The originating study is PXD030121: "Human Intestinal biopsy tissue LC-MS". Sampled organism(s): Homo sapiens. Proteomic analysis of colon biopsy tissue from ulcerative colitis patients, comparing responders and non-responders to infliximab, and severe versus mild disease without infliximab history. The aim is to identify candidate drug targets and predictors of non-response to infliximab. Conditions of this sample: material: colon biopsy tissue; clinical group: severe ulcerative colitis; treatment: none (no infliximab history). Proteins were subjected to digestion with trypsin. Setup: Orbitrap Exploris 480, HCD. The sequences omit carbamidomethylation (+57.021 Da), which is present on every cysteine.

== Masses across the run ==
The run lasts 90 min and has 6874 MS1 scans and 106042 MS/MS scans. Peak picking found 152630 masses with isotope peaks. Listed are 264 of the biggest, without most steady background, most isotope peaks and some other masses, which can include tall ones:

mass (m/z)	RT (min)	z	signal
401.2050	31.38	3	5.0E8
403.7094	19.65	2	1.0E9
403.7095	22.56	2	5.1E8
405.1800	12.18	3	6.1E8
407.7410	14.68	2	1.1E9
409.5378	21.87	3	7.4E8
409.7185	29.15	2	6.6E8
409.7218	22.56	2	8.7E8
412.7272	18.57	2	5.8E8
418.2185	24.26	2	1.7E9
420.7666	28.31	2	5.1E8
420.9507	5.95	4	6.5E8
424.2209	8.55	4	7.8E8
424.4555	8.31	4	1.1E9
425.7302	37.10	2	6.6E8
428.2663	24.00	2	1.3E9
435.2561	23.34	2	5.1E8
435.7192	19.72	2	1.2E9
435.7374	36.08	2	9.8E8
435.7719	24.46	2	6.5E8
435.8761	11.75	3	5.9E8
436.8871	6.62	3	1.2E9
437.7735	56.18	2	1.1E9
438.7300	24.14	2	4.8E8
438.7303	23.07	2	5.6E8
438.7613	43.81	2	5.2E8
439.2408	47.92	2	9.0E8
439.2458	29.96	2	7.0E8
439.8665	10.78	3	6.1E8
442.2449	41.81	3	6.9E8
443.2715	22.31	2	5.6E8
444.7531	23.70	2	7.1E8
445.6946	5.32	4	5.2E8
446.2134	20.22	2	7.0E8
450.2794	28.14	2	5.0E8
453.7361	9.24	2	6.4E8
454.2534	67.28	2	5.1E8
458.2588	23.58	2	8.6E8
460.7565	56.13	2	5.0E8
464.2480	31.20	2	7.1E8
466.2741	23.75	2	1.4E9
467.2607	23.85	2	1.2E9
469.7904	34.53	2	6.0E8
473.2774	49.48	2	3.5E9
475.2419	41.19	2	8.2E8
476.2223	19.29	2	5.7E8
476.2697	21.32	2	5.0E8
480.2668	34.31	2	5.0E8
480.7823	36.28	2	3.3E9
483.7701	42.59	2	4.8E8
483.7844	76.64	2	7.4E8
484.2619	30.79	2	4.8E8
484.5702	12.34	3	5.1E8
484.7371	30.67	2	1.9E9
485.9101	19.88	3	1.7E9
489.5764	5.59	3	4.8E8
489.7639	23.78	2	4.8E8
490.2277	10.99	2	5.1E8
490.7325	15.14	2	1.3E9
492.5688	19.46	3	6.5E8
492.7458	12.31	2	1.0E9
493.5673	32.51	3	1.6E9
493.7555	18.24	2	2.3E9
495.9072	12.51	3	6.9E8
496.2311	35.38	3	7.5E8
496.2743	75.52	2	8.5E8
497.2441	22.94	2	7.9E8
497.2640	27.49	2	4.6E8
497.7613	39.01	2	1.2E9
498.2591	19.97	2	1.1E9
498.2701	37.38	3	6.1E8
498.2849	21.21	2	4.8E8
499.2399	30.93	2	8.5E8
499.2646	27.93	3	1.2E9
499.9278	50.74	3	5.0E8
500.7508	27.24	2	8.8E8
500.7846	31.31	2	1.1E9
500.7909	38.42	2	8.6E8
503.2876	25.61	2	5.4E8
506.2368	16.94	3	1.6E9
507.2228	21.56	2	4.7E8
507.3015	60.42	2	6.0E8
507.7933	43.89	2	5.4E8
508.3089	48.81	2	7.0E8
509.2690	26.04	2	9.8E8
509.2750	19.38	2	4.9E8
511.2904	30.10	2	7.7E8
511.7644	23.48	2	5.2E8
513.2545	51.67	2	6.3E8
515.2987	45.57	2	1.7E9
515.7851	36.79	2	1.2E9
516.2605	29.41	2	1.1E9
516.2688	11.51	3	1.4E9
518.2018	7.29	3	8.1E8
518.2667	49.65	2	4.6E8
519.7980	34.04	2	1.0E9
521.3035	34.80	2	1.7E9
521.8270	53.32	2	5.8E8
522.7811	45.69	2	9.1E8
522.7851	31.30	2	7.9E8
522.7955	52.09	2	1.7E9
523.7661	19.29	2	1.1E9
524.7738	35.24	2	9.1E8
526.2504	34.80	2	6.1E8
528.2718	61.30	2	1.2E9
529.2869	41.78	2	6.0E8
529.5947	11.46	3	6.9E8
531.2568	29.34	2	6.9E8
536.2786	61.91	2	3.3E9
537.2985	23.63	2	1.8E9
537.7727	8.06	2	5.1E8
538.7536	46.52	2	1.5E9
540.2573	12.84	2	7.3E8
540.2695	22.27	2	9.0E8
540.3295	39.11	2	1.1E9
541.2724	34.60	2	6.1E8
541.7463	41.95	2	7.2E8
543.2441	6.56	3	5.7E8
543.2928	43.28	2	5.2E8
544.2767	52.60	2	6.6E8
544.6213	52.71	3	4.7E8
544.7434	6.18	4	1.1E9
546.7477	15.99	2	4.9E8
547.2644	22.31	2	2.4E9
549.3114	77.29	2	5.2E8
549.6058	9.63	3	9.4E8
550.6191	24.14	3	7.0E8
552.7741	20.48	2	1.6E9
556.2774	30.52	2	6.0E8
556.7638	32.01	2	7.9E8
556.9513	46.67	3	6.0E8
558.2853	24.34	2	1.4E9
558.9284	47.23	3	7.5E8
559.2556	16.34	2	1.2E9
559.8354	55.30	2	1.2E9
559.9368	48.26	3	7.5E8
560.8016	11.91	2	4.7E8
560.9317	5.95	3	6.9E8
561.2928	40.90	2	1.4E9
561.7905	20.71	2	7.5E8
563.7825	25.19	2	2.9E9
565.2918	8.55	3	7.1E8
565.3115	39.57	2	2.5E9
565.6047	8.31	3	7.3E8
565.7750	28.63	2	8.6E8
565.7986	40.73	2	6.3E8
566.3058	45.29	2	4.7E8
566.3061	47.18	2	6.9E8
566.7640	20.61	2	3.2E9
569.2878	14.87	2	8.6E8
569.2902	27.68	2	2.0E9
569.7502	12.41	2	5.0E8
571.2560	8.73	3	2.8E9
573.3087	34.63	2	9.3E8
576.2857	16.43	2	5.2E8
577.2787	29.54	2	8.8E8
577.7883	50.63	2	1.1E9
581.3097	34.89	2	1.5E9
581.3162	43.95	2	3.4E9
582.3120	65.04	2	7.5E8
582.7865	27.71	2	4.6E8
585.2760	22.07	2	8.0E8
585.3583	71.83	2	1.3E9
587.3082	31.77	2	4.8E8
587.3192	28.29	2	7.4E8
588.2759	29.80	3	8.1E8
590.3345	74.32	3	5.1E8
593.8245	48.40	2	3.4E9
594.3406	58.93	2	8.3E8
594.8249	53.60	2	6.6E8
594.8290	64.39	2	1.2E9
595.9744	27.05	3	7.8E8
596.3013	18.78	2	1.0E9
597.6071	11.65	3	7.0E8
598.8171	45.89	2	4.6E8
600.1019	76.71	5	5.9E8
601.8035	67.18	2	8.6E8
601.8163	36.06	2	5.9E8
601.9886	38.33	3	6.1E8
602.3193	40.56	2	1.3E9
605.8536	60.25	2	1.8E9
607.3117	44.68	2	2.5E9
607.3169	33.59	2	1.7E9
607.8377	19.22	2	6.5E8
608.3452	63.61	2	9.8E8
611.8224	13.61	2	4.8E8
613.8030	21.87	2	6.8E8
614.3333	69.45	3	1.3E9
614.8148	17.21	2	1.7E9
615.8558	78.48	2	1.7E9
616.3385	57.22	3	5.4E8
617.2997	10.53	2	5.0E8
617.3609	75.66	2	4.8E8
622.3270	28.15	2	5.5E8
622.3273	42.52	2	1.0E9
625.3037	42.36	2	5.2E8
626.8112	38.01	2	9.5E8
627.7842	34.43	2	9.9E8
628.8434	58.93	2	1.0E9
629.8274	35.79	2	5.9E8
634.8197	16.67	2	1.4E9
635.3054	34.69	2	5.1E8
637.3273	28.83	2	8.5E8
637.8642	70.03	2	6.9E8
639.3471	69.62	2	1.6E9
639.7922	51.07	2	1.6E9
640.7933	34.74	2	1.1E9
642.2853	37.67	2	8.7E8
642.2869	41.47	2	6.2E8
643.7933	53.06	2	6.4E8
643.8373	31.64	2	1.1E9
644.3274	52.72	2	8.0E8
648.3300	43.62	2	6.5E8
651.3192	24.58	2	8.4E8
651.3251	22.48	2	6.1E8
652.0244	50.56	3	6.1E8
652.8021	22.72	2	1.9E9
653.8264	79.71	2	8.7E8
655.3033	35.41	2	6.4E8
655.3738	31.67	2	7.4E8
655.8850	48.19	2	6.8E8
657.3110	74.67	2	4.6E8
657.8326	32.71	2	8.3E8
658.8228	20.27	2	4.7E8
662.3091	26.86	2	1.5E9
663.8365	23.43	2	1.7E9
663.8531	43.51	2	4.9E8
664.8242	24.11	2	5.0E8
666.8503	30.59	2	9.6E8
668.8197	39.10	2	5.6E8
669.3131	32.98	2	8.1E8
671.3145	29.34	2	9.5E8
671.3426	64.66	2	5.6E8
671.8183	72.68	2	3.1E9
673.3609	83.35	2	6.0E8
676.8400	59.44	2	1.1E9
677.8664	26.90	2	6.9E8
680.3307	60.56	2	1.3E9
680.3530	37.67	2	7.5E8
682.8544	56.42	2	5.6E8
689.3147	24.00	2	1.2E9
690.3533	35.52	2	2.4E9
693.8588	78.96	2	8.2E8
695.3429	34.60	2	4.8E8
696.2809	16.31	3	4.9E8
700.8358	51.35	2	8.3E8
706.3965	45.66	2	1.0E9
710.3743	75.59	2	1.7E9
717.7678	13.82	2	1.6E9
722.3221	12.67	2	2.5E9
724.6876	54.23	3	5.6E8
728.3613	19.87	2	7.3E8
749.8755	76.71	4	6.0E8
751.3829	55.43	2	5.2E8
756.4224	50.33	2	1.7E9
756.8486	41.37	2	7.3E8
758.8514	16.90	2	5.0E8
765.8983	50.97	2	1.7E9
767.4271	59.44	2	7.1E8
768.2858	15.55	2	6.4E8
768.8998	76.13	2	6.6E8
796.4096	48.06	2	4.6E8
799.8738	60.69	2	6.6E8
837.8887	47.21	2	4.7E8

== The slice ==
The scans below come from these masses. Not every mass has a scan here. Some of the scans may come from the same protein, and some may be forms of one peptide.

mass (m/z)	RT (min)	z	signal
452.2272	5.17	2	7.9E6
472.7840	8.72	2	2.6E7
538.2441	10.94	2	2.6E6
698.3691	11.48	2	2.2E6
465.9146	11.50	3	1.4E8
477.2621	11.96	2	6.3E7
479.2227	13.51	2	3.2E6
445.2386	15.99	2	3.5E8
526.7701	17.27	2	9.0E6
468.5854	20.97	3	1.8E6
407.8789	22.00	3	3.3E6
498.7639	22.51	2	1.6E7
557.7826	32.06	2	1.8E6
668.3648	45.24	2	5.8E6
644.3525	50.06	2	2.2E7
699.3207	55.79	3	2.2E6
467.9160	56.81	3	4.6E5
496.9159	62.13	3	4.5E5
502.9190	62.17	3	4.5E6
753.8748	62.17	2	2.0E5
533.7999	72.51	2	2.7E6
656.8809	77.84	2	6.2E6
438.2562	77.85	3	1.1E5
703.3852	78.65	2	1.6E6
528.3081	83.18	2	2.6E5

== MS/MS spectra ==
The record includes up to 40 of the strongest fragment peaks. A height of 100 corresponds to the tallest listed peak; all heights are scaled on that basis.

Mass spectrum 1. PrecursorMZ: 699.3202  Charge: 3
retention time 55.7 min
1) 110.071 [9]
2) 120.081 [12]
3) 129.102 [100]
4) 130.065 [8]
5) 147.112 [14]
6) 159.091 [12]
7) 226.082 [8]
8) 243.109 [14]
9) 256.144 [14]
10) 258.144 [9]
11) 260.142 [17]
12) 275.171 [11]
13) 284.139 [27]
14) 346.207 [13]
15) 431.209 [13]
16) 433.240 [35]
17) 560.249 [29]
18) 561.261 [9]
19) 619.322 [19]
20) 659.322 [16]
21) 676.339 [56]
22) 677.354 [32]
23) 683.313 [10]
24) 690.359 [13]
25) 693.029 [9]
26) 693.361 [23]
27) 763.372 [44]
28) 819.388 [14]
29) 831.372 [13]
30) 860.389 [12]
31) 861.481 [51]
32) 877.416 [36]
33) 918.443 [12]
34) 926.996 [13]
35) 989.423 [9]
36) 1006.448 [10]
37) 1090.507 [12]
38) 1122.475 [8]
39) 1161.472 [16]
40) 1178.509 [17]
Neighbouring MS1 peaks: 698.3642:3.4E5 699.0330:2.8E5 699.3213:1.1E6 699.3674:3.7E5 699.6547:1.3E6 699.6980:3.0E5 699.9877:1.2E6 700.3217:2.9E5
Fragment assignments: Imm-F 120.081, y1-18 129.102, y1 147.112, Imm-W 159.091, PW-28 internal 256.144, y2-17 258.144, b2 260.142, y2 275.171, PW internal 284.139, y3 346.207, PWF internal 431.209, y4 433.240, PWFE internal 560.249, y5 619.322, y6-17 659.322, y6 676.339, y7 763.372, b6 819.388, y8-17 860.389, y8 877.416, b7 918.443, y9-17 989.423, y9 1006.448, b9 1090.507, y11-17 1161.472, y11 1178.509
Suggested sequence: MKPWFEVGDENSGWSAQK (confident)

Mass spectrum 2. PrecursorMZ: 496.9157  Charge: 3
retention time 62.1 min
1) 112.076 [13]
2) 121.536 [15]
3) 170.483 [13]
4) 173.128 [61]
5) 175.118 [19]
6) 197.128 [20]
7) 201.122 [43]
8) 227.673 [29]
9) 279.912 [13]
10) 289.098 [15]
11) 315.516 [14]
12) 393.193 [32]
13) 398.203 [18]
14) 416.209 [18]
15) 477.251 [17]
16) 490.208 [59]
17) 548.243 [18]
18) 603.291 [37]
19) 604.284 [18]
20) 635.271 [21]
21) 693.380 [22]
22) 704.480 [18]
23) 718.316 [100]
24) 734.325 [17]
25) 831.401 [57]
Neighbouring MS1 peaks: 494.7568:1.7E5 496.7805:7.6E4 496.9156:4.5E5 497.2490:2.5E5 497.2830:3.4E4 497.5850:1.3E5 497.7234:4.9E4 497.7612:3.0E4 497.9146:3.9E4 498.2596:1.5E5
Fragment assignments: a2 173.128, y1 175.118, b2 201.122, y3 393.193, b4-18 398.203, b4 416.209, y4 490.208, y5 603.291, y6 718.316, y7 831.401
Suggested sequence: TVQSLEIDLD[-18.0106]SMR (probable)

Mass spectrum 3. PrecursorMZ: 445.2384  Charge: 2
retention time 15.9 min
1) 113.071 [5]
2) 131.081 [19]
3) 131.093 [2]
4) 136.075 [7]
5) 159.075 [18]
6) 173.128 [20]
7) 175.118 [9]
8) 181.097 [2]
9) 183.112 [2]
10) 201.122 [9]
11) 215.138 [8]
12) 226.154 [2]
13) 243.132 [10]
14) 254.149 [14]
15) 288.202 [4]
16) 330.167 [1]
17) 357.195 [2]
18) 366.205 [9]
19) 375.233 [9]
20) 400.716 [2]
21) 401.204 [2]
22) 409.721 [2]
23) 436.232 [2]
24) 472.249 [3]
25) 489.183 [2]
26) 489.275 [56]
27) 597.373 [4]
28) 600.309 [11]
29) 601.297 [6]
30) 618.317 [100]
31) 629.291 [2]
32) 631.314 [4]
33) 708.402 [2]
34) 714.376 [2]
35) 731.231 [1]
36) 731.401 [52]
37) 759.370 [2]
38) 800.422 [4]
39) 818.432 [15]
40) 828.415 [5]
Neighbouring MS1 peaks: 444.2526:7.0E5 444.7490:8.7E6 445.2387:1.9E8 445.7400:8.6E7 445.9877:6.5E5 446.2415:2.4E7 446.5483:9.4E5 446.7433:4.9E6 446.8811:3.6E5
Fragment assignments: a2 131.081, b2 159.075, SL-28 internal 173.128, y1 175.118, SL-18 internal 183.112, SL internal 201.122, LE-28 internal 215.138, LE internal 243.132, b3-18 254.149, y2 288.202, SLE internal 330.167, y6-18^2 357.195, y6^2 366.205, y3 375.233, y7-18^2 400.716, b4 401.204, y7^2 409.721, parent-18^2 436.232, y4-17 472.249, y4 489.275, y5-18 600.309, y5-17 601.297, y5 618.317, y6-17 714.376, y6 731.401, y7-18 800.422, y7 818.432
Suggested sequence: ASLENSLR (confident)

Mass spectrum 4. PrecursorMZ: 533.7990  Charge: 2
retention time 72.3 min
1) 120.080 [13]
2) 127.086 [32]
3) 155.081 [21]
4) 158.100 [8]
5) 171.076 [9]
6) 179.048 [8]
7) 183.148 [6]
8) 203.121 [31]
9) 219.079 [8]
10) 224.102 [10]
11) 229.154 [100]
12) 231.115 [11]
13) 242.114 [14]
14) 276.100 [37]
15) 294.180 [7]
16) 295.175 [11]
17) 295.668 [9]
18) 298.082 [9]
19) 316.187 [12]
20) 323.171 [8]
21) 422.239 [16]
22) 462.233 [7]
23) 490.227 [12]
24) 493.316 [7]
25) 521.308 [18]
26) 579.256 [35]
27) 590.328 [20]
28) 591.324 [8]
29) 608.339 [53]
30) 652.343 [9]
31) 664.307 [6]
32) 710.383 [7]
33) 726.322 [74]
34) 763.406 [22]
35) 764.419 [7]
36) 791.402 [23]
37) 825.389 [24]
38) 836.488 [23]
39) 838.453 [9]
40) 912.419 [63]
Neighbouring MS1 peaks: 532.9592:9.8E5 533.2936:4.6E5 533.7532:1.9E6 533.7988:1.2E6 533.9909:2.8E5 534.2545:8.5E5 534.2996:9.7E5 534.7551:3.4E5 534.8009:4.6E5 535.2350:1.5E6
Fragment assignments: a2 203.121, y2 229.154, b2 231.115, VPP internal 294.180, y3 316.187, PPVQ internal 422.239, PPVQV internal 521.308, PPVQVS internal 608.339, b6 652.343, y8 836.488, b8 838.453
Suggested sequence: MVPPVQVSPL (likely)

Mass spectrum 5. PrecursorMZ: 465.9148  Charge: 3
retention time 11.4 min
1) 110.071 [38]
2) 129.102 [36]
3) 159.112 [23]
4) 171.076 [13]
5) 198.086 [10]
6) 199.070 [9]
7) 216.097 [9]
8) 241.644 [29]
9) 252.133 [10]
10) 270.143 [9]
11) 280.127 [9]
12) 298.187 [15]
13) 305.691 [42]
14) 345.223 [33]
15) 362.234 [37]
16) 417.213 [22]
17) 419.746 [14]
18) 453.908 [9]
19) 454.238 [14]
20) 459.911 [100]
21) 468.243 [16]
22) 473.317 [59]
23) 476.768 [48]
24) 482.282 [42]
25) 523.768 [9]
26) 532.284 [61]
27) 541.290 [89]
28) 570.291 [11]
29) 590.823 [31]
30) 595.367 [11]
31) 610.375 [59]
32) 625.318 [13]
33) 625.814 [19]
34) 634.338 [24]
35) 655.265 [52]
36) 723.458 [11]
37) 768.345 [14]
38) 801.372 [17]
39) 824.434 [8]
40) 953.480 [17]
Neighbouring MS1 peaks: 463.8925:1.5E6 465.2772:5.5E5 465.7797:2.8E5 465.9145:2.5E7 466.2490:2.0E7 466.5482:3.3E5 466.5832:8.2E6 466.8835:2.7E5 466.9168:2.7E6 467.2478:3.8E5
Fragment assignments: Imm-H 110.071, y1-18 129.102, b2-18 198.086, b2-17 199.070, b2 216.097, y5^2 305.691, y6^2 362.234, y7^2 419.746, parent-18^3 459.911, y4 473.317, y8^2 476.768, y9-18^2 532.284, y9^2 541.290, y10^2 590.823, y5 610.375, b11^2 625.318, b11^2 M+1 625.814, y11^2 634.338, b6-18 655.265, y6 723.458, b7-18 768.345
Suggested sequence: QSVENDIHGLRK (confident)

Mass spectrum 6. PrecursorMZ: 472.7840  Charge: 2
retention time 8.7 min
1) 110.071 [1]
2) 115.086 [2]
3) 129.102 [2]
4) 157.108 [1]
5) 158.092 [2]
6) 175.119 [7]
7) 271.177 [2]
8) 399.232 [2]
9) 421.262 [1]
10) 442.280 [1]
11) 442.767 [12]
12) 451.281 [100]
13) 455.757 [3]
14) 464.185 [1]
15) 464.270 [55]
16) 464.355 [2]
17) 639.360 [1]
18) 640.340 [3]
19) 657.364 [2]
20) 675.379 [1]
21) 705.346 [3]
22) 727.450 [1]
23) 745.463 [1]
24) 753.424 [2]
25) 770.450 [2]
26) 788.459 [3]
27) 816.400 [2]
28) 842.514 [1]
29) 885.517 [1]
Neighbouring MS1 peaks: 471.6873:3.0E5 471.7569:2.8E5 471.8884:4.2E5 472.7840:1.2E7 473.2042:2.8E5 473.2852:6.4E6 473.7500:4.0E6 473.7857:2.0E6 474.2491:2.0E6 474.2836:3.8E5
Fragment assignments: y1-18 157.108, y1-17 158.092, y1 175.119, y2-17 271.177, b3 399.232, y3-17 442.280, parent-17^2 464.270, b5-18 639.360, b5-17 640.340, b5 657.364, y5 675.379, b6-17 753.424, b6 770.450, y6 788.459
Suggested sequence: RLESK[+43.0058]IR (probable)

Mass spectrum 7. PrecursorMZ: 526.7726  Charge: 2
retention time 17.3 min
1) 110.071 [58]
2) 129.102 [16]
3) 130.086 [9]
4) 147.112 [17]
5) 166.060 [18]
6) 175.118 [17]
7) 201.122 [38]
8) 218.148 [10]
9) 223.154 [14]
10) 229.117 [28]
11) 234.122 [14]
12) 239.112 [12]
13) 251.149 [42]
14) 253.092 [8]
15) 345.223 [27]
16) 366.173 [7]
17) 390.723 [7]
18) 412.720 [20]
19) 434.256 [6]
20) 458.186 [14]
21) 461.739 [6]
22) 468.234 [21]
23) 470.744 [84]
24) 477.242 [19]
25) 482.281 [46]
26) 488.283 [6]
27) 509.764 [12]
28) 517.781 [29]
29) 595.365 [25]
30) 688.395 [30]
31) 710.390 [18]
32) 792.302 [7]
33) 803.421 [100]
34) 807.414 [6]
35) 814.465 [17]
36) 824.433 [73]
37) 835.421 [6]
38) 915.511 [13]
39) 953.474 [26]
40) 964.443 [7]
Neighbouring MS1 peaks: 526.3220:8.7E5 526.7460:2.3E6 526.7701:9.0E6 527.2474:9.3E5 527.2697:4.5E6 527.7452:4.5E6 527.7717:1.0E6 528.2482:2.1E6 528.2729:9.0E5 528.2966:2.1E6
Fragment assignments: Imm-H 110.071, y1 175.118, a2 201.122, IH-28 internal 223.154, b2 229.117, IH internal 251.149, y3 345.223, DIH internal 366.173, y7^2 412.720, b4 458.186, y8-18^2 468.234, y8^2 477.242, y4 482.281, y5 595.365, y6 710.390, y7-17 807.414, y7 824.433, y8 953.474
Suggested sequence: VENDIHGLR (probable)

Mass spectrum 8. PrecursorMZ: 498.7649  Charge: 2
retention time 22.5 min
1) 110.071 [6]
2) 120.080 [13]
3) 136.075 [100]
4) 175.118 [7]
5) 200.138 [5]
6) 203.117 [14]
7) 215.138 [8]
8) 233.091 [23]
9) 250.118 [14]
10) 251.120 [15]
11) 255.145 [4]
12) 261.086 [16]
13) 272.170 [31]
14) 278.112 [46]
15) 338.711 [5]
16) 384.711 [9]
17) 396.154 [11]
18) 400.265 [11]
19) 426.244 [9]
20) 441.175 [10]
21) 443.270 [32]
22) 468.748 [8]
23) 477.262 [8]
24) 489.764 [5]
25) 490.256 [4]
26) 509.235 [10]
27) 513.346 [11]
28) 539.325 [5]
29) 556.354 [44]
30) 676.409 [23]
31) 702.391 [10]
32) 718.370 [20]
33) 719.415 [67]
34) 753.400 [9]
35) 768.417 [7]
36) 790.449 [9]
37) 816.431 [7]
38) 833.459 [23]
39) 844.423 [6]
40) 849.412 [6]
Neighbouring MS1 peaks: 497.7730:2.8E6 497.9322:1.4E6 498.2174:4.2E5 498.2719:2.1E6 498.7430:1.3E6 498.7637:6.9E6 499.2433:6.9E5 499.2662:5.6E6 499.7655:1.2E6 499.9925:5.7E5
Fragment assignments: Imm-Y 136.075, y1 175.118, a2 250.118, y2-17 255.145, b2-17 261.086, y2 272.170, b2 278.112, y3-17 426.244, b3 441.175, y3 443.270, parent-18^2 489.764, parent-17^2 490.256, y4-17 539.325, y4 556.354, y5-17 702.391, y5 719.415, y6-17 816.431, y6 833.459
Suggested sequence: YNYLK[+43.0058]PR (probable)

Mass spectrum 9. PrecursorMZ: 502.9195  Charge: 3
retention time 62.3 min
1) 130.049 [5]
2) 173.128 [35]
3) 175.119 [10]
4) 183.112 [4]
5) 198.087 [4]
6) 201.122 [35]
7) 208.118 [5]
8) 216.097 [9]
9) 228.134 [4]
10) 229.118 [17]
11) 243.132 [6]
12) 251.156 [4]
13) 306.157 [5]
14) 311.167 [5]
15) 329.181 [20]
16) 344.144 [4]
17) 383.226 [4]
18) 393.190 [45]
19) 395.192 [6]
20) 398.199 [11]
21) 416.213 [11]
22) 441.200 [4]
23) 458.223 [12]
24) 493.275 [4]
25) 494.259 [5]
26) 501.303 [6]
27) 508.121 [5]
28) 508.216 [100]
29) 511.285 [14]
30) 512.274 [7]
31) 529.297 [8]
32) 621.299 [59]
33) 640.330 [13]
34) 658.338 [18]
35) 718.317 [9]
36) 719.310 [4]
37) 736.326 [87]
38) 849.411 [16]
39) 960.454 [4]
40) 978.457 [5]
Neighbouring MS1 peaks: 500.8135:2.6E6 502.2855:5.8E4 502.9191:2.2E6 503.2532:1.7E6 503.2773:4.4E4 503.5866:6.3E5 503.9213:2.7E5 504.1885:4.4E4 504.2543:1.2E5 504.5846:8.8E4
Relative to scan 2, the neutral mass is about 18.01 Da heavier. The peaks in common include scan 2's b2, b4, y1 and y3. Shifted by that mass: that scan's y4 to 508.216, y5 to 621.299, y6 to 736.326, y7 to 849.411.
Fragment assignments: a2 173.128, y1 175.119, b2-18 183.112, QS-18 internal 198.087, b2 201.122, QS internal 216.097, VQ internal 228.134, ID internal 229.118, LE internal 243.132, y2 306.157, b3-18 311.167, b3 329.181, DLD internal 344.144, y3 393.190, b4-18 398.199, b4 416.213, QSLE internal 458.223, a5 501.303, y4 508.216, b5-18 511.285, b5-17 512.274, b5 529.297, y5 621.299, b6-18 640.330, b6 658.338, y6-18 718.317, y6 736.326, y7 849.411, y8 978.457
Suggested sequence: TVQSLEIDLDSMR (confident)

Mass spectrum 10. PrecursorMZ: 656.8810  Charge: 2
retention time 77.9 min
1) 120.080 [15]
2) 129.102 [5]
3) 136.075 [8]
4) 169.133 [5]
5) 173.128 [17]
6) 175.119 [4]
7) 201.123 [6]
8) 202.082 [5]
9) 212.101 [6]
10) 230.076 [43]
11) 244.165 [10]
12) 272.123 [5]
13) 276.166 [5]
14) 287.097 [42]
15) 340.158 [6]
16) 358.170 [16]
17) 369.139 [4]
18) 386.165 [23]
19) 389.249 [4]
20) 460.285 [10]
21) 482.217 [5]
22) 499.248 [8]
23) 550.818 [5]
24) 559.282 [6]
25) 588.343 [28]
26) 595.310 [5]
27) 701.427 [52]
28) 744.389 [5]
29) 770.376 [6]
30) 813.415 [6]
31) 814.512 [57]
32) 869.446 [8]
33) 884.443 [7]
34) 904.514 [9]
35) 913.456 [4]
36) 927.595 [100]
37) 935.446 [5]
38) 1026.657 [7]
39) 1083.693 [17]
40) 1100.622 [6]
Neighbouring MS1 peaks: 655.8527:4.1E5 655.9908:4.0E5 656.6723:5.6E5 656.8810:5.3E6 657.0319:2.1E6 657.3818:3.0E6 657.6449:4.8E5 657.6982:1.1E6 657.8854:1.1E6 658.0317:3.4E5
Fragment assignments: y1 175.119, a2 202.082, b2 230.076, DGV internal 272.123, y2 276.166, b3 287.097, a4 358.170, b4-17 369.139, b4 386.165, y3 389.249, y4 460.285, b5 499.248, y5 588.343, b6-17 595.310, y6 701.427, y7 814.512, y8 927.595, y9 1026.657, y10 1083.693
Suggested sequence: NDGVLLLQALTR (confident)
Likely co-fragmented peptide: IGPYQPNVPVGIDYVIPK [z=3] - y2 244.165, b5 559.282, b7 770.376, b8 869.446, y8 904.514

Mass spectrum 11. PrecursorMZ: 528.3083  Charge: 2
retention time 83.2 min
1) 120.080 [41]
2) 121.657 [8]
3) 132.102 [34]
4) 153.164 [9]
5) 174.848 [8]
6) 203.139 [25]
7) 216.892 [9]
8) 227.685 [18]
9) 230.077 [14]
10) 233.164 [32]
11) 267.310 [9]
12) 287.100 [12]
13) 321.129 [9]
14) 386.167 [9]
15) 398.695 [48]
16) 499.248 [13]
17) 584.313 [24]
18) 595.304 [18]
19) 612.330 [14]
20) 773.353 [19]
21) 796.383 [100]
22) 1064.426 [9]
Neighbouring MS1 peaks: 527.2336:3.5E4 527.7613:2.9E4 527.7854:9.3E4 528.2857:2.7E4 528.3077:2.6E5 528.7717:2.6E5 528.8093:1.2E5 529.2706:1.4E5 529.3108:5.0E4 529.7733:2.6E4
Compared with scan 10, this peptide measures about 257.15 Da lighter. The peaks in common include that scan's b2, b3, b4 and b5. Moved by the same mass: scan 10's y3 to 132.102 (y1 here), y4 to 203.139 (y2 here).
Fragment assignments: y1 132.102, y2 203.139, b2 230.077, b3 287.100, b4 386.167, b5 499.248, b6-17 595.304, b6 612.330
Suggested sequence: NDGVLLLQAL (confident)

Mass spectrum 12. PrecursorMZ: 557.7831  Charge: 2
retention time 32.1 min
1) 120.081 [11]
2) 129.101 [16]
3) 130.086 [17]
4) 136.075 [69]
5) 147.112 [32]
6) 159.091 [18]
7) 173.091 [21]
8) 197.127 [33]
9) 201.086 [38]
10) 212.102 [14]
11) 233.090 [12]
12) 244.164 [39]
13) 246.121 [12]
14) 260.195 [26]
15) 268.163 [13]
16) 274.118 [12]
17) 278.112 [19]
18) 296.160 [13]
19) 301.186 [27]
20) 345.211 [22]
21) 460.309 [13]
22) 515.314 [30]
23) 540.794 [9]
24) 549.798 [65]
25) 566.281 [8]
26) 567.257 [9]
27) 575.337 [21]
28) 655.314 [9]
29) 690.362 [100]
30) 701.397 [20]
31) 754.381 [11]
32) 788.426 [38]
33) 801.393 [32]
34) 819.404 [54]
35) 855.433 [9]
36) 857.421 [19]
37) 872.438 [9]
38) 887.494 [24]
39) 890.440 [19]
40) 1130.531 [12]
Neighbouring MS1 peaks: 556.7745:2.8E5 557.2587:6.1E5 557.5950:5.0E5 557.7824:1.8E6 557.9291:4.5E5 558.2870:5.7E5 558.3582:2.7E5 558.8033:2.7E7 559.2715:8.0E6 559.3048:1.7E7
Fragment assignments: y1-18 129.101, y1-17 130.086, y1 147.112, a2 197.127, y2 260.195, a3 268.163, b3 296.160, y4 460.309, y5 575.337, y6 690.362, y7-18 801.393, y7 819.404, y8-18 872.438, y8 890.440
Suggested sequence: [-18.0106]-ELAEDDSILK (likely)

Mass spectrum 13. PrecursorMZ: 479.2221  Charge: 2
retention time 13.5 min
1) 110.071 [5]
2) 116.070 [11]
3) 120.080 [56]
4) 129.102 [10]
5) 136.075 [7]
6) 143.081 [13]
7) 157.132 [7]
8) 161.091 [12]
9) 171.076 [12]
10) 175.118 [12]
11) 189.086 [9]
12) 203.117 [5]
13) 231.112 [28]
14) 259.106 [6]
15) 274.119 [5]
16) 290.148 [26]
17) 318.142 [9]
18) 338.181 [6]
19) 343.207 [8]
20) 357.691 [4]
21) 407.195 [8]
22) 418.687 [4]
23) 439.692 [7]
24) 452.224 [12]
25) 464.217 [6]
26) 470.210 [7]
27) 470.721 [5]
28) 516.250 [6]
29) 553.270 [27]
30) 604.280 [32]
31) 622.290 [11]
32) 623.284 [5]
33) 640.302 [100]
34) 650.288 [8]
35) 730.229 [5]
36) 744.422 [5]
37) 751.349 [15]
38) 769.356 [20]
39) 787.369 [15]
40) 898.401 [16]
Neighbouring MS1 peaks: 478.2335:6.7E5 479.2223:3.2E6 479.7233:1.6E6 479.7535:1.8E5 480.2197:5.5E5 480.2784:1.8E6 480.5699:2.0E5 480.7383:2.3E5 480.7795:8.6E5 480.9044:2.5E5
Fragment assignments: Imm-F 120.080, Imm-Y 136.075, a2 143.081, ST-28 internal 161.091, b2 171.076, y1 175.118, ST internal 189.086, T[-18.0106]F-28 internal 203.117, T[-18.0106]F internal 231.112, a3 290.148, b3 318.142, y2 338.181, y3 452.224, y4 553.270, y5-18 622.290, y5 640.302, y6-18 769.356, y6 787.369
Suggested sequence: ST[-18.0106]FSTNYR (unlikely); alternatively STFS[-18.0106]TNYR (unlikely); alternatively S[-18.0106]TFSTNYR (unlikely)
Positional isomers that this scan does not fully resolve.

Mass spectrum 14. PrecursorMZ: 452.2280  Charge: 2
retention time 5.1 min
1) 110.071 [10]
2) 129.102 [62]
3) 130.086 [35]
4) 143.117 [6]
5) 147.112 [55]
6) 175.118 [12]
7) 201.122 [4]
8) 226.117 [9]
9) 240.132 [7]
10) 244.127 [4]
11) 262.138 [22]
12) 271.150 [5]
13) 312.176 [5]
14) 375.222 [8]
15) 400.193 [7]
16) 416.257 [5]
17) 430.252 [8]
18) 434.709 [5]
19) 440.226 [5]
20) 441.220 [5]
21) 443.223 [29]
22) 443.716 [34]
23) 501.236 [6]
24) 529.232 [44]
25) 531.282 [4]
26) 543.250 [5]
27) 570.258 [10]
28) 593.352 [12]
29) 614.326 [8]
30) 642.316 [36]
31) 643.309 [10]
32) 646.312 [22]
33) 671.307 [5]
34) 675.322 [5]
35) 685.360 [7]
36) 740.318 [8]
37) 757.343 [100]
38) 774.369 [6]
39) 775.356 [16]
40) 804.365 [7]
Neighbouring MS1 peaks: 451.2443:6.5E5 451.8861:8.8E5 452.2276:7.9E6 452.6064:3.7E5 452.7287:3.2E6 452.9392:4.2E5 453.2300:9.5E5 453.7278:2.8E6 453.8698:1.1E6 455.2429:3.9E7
Fragment assignments: y1-18 129.102, y1-17 130.086, y1 147.112, y2-18 244.127, y2 262.138, b2 271.150, y3 375.222, b3 400.193, parent-18^2 443.223, parent-17^2 443.716, a4 501.236, b4 529.232, a5 614.326, b5 642.316, b6-17 740.318, b6 757.343
Suggested sequence: NREELDK (likely)

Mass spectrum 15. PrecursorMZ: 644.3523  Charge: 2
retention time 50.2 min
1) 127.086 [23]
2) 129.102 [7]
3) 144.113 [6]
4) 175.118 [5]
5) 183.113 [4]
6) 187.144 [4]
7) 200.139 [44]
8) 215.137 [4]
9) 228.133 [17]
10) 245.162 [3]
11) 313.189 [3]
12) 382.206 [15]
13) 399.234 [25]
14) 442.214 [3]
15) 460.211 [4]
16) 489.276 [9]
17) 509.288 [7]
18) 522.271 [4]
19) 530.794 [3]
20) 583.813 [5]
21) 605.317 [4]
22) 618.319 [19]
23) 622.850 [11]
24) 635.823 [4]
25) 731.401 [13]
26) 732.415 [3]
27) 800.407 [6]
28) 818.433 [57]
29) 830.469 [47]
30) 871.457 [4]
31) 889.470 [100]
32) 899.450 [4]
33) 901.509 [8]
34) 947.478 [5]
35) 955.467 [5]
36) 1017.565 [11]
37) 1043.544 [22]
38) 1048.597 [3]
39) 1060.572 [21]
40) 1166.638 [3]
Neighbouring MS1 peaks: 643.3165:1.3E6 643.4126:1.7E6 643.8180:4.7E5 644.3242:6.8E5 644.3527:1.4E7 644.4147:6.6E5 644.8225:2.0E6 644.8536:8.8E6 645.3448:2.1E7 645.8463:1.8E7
Against scan 3, the neutral mass is about 398.23 Da heavier. Shared peaks include that scan's y1, y4, y5, y6 and y7.
Fragment assignments: y1 175.118, a2 200.139, b2 228.133, b3-17 382.206, b3 399.234, y4 489.276, y9-17^2 522.271, y9^2 530.794, y5 618.319, y6 731.401, y7 818.433, y8-18 871.457, y8 889.470, y9-17 1043.544, y9 1060.572
Suggested sequence: NLK[+43.0058]ASLENSLR (probable)

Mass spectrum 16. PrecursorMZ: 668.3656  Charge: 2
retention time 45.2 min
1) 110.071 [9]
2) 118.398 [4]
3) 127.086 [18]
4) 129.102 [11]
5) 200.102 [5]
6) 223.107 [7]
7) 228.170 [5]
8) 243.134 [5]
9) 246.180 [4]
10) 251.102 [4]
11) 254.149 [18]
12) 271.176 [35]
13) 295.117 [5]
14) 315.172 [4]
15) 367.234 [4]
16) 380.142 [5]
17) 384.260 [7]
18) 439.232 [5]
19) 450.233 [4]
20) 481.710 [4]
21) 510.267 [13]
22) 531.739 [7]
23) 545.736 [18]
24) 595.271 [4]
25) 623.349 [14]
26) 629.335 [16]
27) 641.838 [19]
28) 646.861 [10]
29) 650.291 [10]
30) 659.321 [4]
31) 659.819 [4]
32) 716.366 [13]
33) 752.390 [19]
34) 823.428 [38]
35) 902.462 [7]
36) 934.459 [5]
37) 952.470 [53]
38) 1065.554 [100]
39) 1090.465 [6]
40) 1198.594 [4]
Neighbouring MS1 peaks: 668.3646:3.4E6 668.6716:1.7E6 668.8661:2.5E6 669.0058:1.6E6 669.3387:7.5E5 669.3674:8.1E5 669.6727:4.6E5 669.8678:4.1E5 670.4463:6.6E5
Fragment assignments: LE internal 243.134, b2-17 254.149, b2 271.176, b3-17 367.234, b3 384.260, y3 439.232, y4 510.267, y5 623.349, y6 752.390, y7 823.428, y8-18 934.459, y8 952.470, y9 1065.554
Suggested sequence: VK[+43.0058]LEAEIATYR (probable)

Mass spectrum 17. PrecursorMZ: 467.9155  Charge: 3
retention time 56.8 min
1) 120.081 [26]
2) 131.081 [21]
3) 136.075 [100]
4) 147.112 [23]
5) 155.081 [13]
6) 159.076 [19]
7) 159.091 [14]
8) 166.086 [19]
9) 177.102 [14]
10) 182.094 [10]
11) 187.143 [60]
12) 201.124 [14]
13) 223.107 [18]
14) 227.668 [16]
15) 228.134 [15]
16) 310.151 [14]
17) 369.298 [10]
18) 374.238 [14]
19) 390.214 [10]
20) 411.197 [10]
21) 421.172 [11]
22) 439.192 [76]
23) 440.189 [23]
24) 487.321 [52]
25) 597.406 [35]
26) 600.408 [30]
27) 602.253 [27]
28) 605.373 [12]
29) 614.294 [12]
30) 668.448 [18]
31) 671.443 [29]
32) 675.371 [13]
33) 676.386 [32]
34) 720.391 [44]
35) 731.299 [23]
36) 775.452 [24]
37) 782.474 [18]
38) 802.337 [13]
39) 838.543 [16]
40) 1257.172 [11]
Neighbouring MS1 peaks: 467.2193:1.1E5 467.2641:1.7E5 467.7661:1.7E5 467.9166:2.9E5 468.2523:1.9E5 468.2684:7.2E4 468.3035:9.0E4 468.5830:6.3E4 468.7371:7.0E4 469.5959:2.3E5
Fragment assignments: Imm-Y 136.075, y1 147.112, b2-18 182.094, LN internal 228.134, b3-18 310.151, y3 374.238, QEY internal 421.172, b4-18 439.192, y4 487.321, y5 600.408, b5-18 602.253, y6 671.443, b6 731.299, y7 782.474, b7 802.337
Suggested sequence: QAQEYE[-18.0106]ALLNIK (likely); alternatively QAQE[-18.0106]YEALLNIK (unlikely)
Positional isomers that this scan does not fully resolve.

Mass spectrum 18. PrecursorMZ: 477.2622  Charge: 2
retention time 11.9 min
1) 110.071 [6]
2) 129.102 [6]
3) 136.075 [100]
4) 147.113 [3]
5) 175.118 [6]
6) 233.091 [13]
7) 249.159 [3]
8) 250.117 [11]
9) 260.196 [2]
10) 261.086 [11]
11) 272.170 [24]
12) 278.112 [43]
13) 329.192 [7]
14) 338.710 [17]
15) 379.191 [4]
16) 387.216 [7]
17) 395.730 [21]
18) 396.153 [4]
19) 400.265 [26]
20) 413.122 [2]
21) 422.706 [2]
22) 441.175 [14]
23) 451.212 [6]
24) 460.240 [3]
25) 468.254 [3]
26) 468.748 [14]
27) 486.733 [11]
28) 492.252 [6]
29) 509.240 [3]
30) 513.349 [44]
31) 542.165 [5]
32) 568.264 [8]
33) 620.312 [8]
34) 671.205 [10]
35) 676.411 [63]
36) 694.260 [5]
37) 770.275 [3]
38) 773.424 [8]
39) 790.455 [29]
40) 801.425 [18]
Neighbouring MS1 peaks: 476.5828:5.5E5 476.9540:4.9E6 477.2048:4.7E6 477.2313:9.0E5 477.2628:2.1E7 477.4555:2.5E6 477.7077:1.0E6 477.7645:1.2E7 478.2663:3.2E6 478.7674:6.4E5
Against scan 8, the neutral mass is about 43.01 Da lighter. Shared peaks include that scan's b2, b3, y1 and y2. Shifted by that mass: scan 8's y3 to 400.265, y4 to 513.349, y5 to 676.411, y6 to 790.455.
Fragment assignments: Imm-Y 136.075, y1 175.118, a2 250.117, b2-17 261.086, y2 272.170, b2 278.112, y5^2 338.710, y6-17^2 387.216, y6^2 395.730, y3 400.265, b3 441.175, parent-18^2 468.254, parent-17^2 468.748, y4 513.349, y5 676.411, y6-17 773.424, y6 790.455
Suggested sequence: YNYLKPR (confident)

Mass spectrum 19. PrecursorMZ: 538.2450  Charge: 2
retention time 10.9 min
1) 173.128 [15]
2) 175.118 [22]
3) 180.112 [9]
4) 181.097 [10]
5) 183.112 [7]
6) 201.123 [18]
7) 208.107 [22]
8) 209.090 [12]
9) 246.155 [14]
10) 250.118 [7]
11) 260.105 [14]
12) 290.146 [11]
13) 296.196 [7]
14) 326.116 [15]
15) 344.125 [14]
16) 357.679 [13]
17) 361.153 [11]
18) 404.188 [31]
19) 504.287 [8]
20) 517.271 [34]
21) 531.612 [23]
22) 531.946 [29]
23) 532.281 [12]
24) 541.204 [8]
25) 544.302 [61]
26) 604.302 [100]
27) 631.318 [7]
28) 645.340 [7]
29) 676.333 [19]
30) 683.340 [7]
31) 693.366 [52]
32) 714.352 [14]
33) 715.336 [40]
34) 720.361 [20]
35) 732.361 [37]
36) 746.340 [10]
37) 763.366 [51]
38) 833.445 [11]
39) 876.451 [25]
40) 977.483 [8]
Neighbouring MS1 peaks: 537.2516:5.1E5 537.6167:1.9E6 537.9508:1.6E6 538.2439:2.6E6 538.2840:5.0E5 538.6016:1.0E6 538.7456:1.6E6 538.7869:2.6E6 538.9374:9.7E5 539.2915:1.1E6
Fragment assignments: SL-28 internal 173.128, y1 175.118, SL-18 internal 183.112, SL internal 201.123, MQ internal 260.105, y2 290.146, b3-18 326.116, b3 344.125, y6-18^2 357.679, TMQ internal 361.153, y3 404.188, y4 517.271, b5-18 541.204, y5 604.302, y6-18 714.352, y6-17 715.336, y6 732.361
Suggested sequence: [-18.0106]-ETMQSLNDR (possible)

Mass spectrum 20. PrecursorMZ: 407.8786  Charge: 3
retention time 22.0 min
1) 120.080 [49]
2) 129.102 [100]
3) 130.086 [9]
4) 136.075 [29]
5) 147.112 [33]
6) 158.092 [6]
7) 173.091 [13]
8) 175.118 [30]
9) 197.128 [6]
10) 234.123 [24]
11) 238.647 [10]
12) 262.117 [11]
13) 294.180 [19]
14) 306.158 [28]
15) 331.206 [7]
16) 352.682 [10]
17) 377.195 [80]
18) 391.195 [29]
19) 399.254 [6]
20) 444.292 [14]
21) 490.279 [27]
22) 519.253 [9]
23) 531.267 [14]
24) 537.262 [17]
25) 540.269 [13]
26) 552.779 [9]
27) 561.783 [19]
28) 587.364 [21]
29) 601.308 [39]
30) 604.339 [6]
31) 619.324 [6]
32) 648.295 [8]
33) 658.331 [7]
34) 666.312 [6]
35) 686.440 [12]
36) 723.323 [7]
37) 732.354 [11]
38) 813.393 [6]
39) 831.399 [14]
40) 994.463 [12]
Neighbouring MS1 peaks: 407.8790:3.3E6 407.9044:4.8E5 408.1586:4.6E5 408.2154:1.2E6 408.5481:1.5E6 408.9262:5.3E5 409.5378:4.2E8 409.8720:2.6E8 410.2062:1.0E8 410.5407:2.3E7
Fragment assignments: Imm-Y 136.075, y1-17 158.092, y1 175.118, y2 306.158, y3 377.195, y4 490.279, y9-18^2 552.779, y9^2 561.783, y5-18 601.308, y5 619.324, b6 732.354, y7-18 813.393, y7 831.399, y8 994.463
Suggested sequence: VKYET[-18.0106]ELAMR (possible); alternatively VKYE[-18.0106]TELAMR (unlikely); alternatively VKYETE[-18.0106]LAMR (unlikely)
Positional isomers that this scan does not fully resolve.

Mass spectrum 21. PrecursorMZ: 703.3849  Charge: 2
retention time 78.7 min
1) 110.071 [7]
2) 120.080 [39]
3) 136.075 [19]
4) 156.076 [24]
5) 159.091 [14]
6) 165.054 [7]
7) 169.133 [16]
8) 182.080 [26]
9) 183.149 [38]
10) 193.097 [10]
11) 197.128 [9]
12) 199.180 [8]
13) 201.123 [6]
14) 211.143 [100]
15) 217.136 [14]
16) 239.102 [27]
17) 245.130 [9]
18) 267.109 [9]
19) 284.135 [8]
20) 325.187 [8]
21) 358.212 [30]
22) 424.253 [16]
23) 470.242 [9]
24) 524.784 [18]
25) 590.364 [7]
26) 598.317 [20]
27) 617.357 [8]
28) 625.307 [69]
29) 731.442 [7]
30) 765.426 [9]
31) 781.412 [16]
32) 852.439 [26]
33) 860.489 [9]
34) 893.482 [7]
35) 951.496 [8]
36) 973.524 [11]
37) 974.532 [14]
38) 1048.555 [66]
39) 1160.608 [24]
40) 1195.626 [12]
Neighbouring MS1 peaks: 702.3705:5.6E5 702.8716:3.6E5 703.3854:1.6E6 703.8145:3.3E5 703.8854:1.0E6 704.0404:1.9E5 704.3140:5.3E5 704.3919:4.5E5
Fragment assignments: no assignments
Suggested sequence: none found

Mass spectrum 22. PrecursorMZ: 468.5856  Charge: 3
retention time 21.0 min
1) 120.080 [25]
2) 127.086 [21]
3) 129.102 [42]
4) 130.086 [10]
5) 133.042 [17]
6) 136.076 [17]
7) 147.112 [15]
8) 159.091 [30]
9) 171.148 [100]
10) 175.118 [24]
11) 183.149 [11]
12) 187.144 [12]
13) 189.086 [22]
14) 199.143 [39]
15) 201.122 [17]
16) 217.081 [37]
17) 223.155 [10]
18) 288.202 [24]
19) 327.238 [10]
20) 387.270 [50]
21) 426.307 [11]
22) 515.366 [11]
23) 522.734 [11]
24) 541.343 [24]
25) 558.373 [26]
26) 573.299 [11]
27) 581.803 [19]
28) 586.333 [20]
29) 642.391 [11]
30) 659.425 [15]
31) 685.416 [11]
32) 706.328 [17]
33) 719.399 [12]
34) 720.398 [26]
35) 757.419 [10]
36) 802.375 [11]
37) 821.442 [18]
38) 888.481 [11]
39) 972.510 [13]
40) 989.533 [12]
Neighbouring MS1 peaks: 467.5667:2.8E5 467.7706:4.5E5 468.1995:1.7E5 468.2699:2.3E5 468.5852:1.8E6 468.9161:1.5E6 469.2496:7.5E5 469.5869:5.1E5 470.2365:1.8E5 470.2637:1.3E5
Fragment assignments: a2 171.148, y1 175.118, SE-28 internal 189.086, b2 199.143, SE internal 217.081, y2 288.202, y3 387.270, y4-17 541.343, y4 558.373, y5-17 642.391, y6-17 757.419, y7 888.481, y8-17 972.510, y8 989.533
Suggested sequence: VVSETNDTK[+43.0058]VLR (probable)

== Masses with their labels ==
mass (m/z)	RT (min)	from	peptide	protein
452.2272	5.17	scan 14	NREELDK (uncertain)	KRT18 (or a close relative), if the peptide is right
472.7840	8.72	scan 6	RLESK[+43.0058]IR	KRT18 (or a close relative)
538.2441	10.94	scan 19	[-18.0106]-ETMQSLNDR (uncertain)	KRT18 (or a close relative), if the peptide is right
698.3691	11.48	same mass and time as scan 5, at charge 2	QSVENDIHGLRK	KRT18 (or a close relative)
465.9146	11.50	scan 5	QSVENDIHGLRK	KRT18 (or a close relative)
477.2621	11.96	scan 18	YNYLKPR	ATP5ME
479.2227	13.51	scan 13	ST[-18.0106]FSTNYR (site uncertain)	KRT18 (or a close relative)
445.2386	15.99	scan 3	ASLENSLR	KRT18 (or a close relative)
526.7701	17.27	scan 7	VENDIHGLR	KRT18 (or a close relative)
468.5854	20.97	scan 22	VVSETNDTK[+43.0058]VLR	KRT18 (or a close relative)
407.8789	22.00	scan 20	VKYET[-18.0106]ELAMR (site uncertain)	KRT18 (or a close relative)
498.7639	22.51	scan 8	YNYLK[+43.0058]PR	ATP5ME
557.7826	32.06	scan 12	[-18.0106]-ELAEDDSILK (uncertain)	ATP5ME, if the peptide is right
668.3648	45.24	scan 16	VK[+43.0058]LEAEIATYR	KRT18 (or a close relative)
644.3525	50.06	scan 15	NLK[+43.0058]ASLENSLR	KRT18 (or a close relative)
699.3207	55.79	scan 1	MKPWFEVGDENSGWSAQK	USO1
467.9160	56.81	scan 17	QAQEYE[-18.0106]ALLNIK (site uncertain)	KRT18 (or a close relative)
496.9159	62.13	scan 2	TVQSLEIDLD[-18.0106]SMR	KRT18 (or a close relative)
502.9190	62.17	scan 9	TVQSLEIDLDSMR	KRT18 (or a close relative)
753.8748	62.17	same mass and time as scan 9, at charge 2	TVQSLEIDLDSMR	KRT18 (or a close relative)
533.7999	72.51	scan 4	MVPPVQVSPL (uncertain)	ATP5ME, if the peptide is right
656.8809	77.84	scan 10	NDGVLLLQALTR	USO1
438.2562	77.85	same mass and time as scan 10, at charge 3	NDGVLLLQALTR	USO1
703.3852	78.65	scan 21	not assigned	-
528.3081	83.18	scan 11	NDGVLLLQAL	USO1

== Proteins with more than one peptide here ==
- Scans 1, 10 and 11: 3 peptides of General vesicular transport factor p115 (USO1, O60763). These scans cover residues 184-195 and 259-276 of its 962 residues.
- Scans 2, 3, 5, 6, 7, 9, 13, 15, 16, 17, 20 and 22: 11 peptides of Keratin, type I cytoskeletal 18 (KRT18, P05783). These scans cover residues 7-14, 107-113, 166-187, 302-325, 359-381 and 418-429 of its 430 residues. Scans 14 and 19 may belong here too.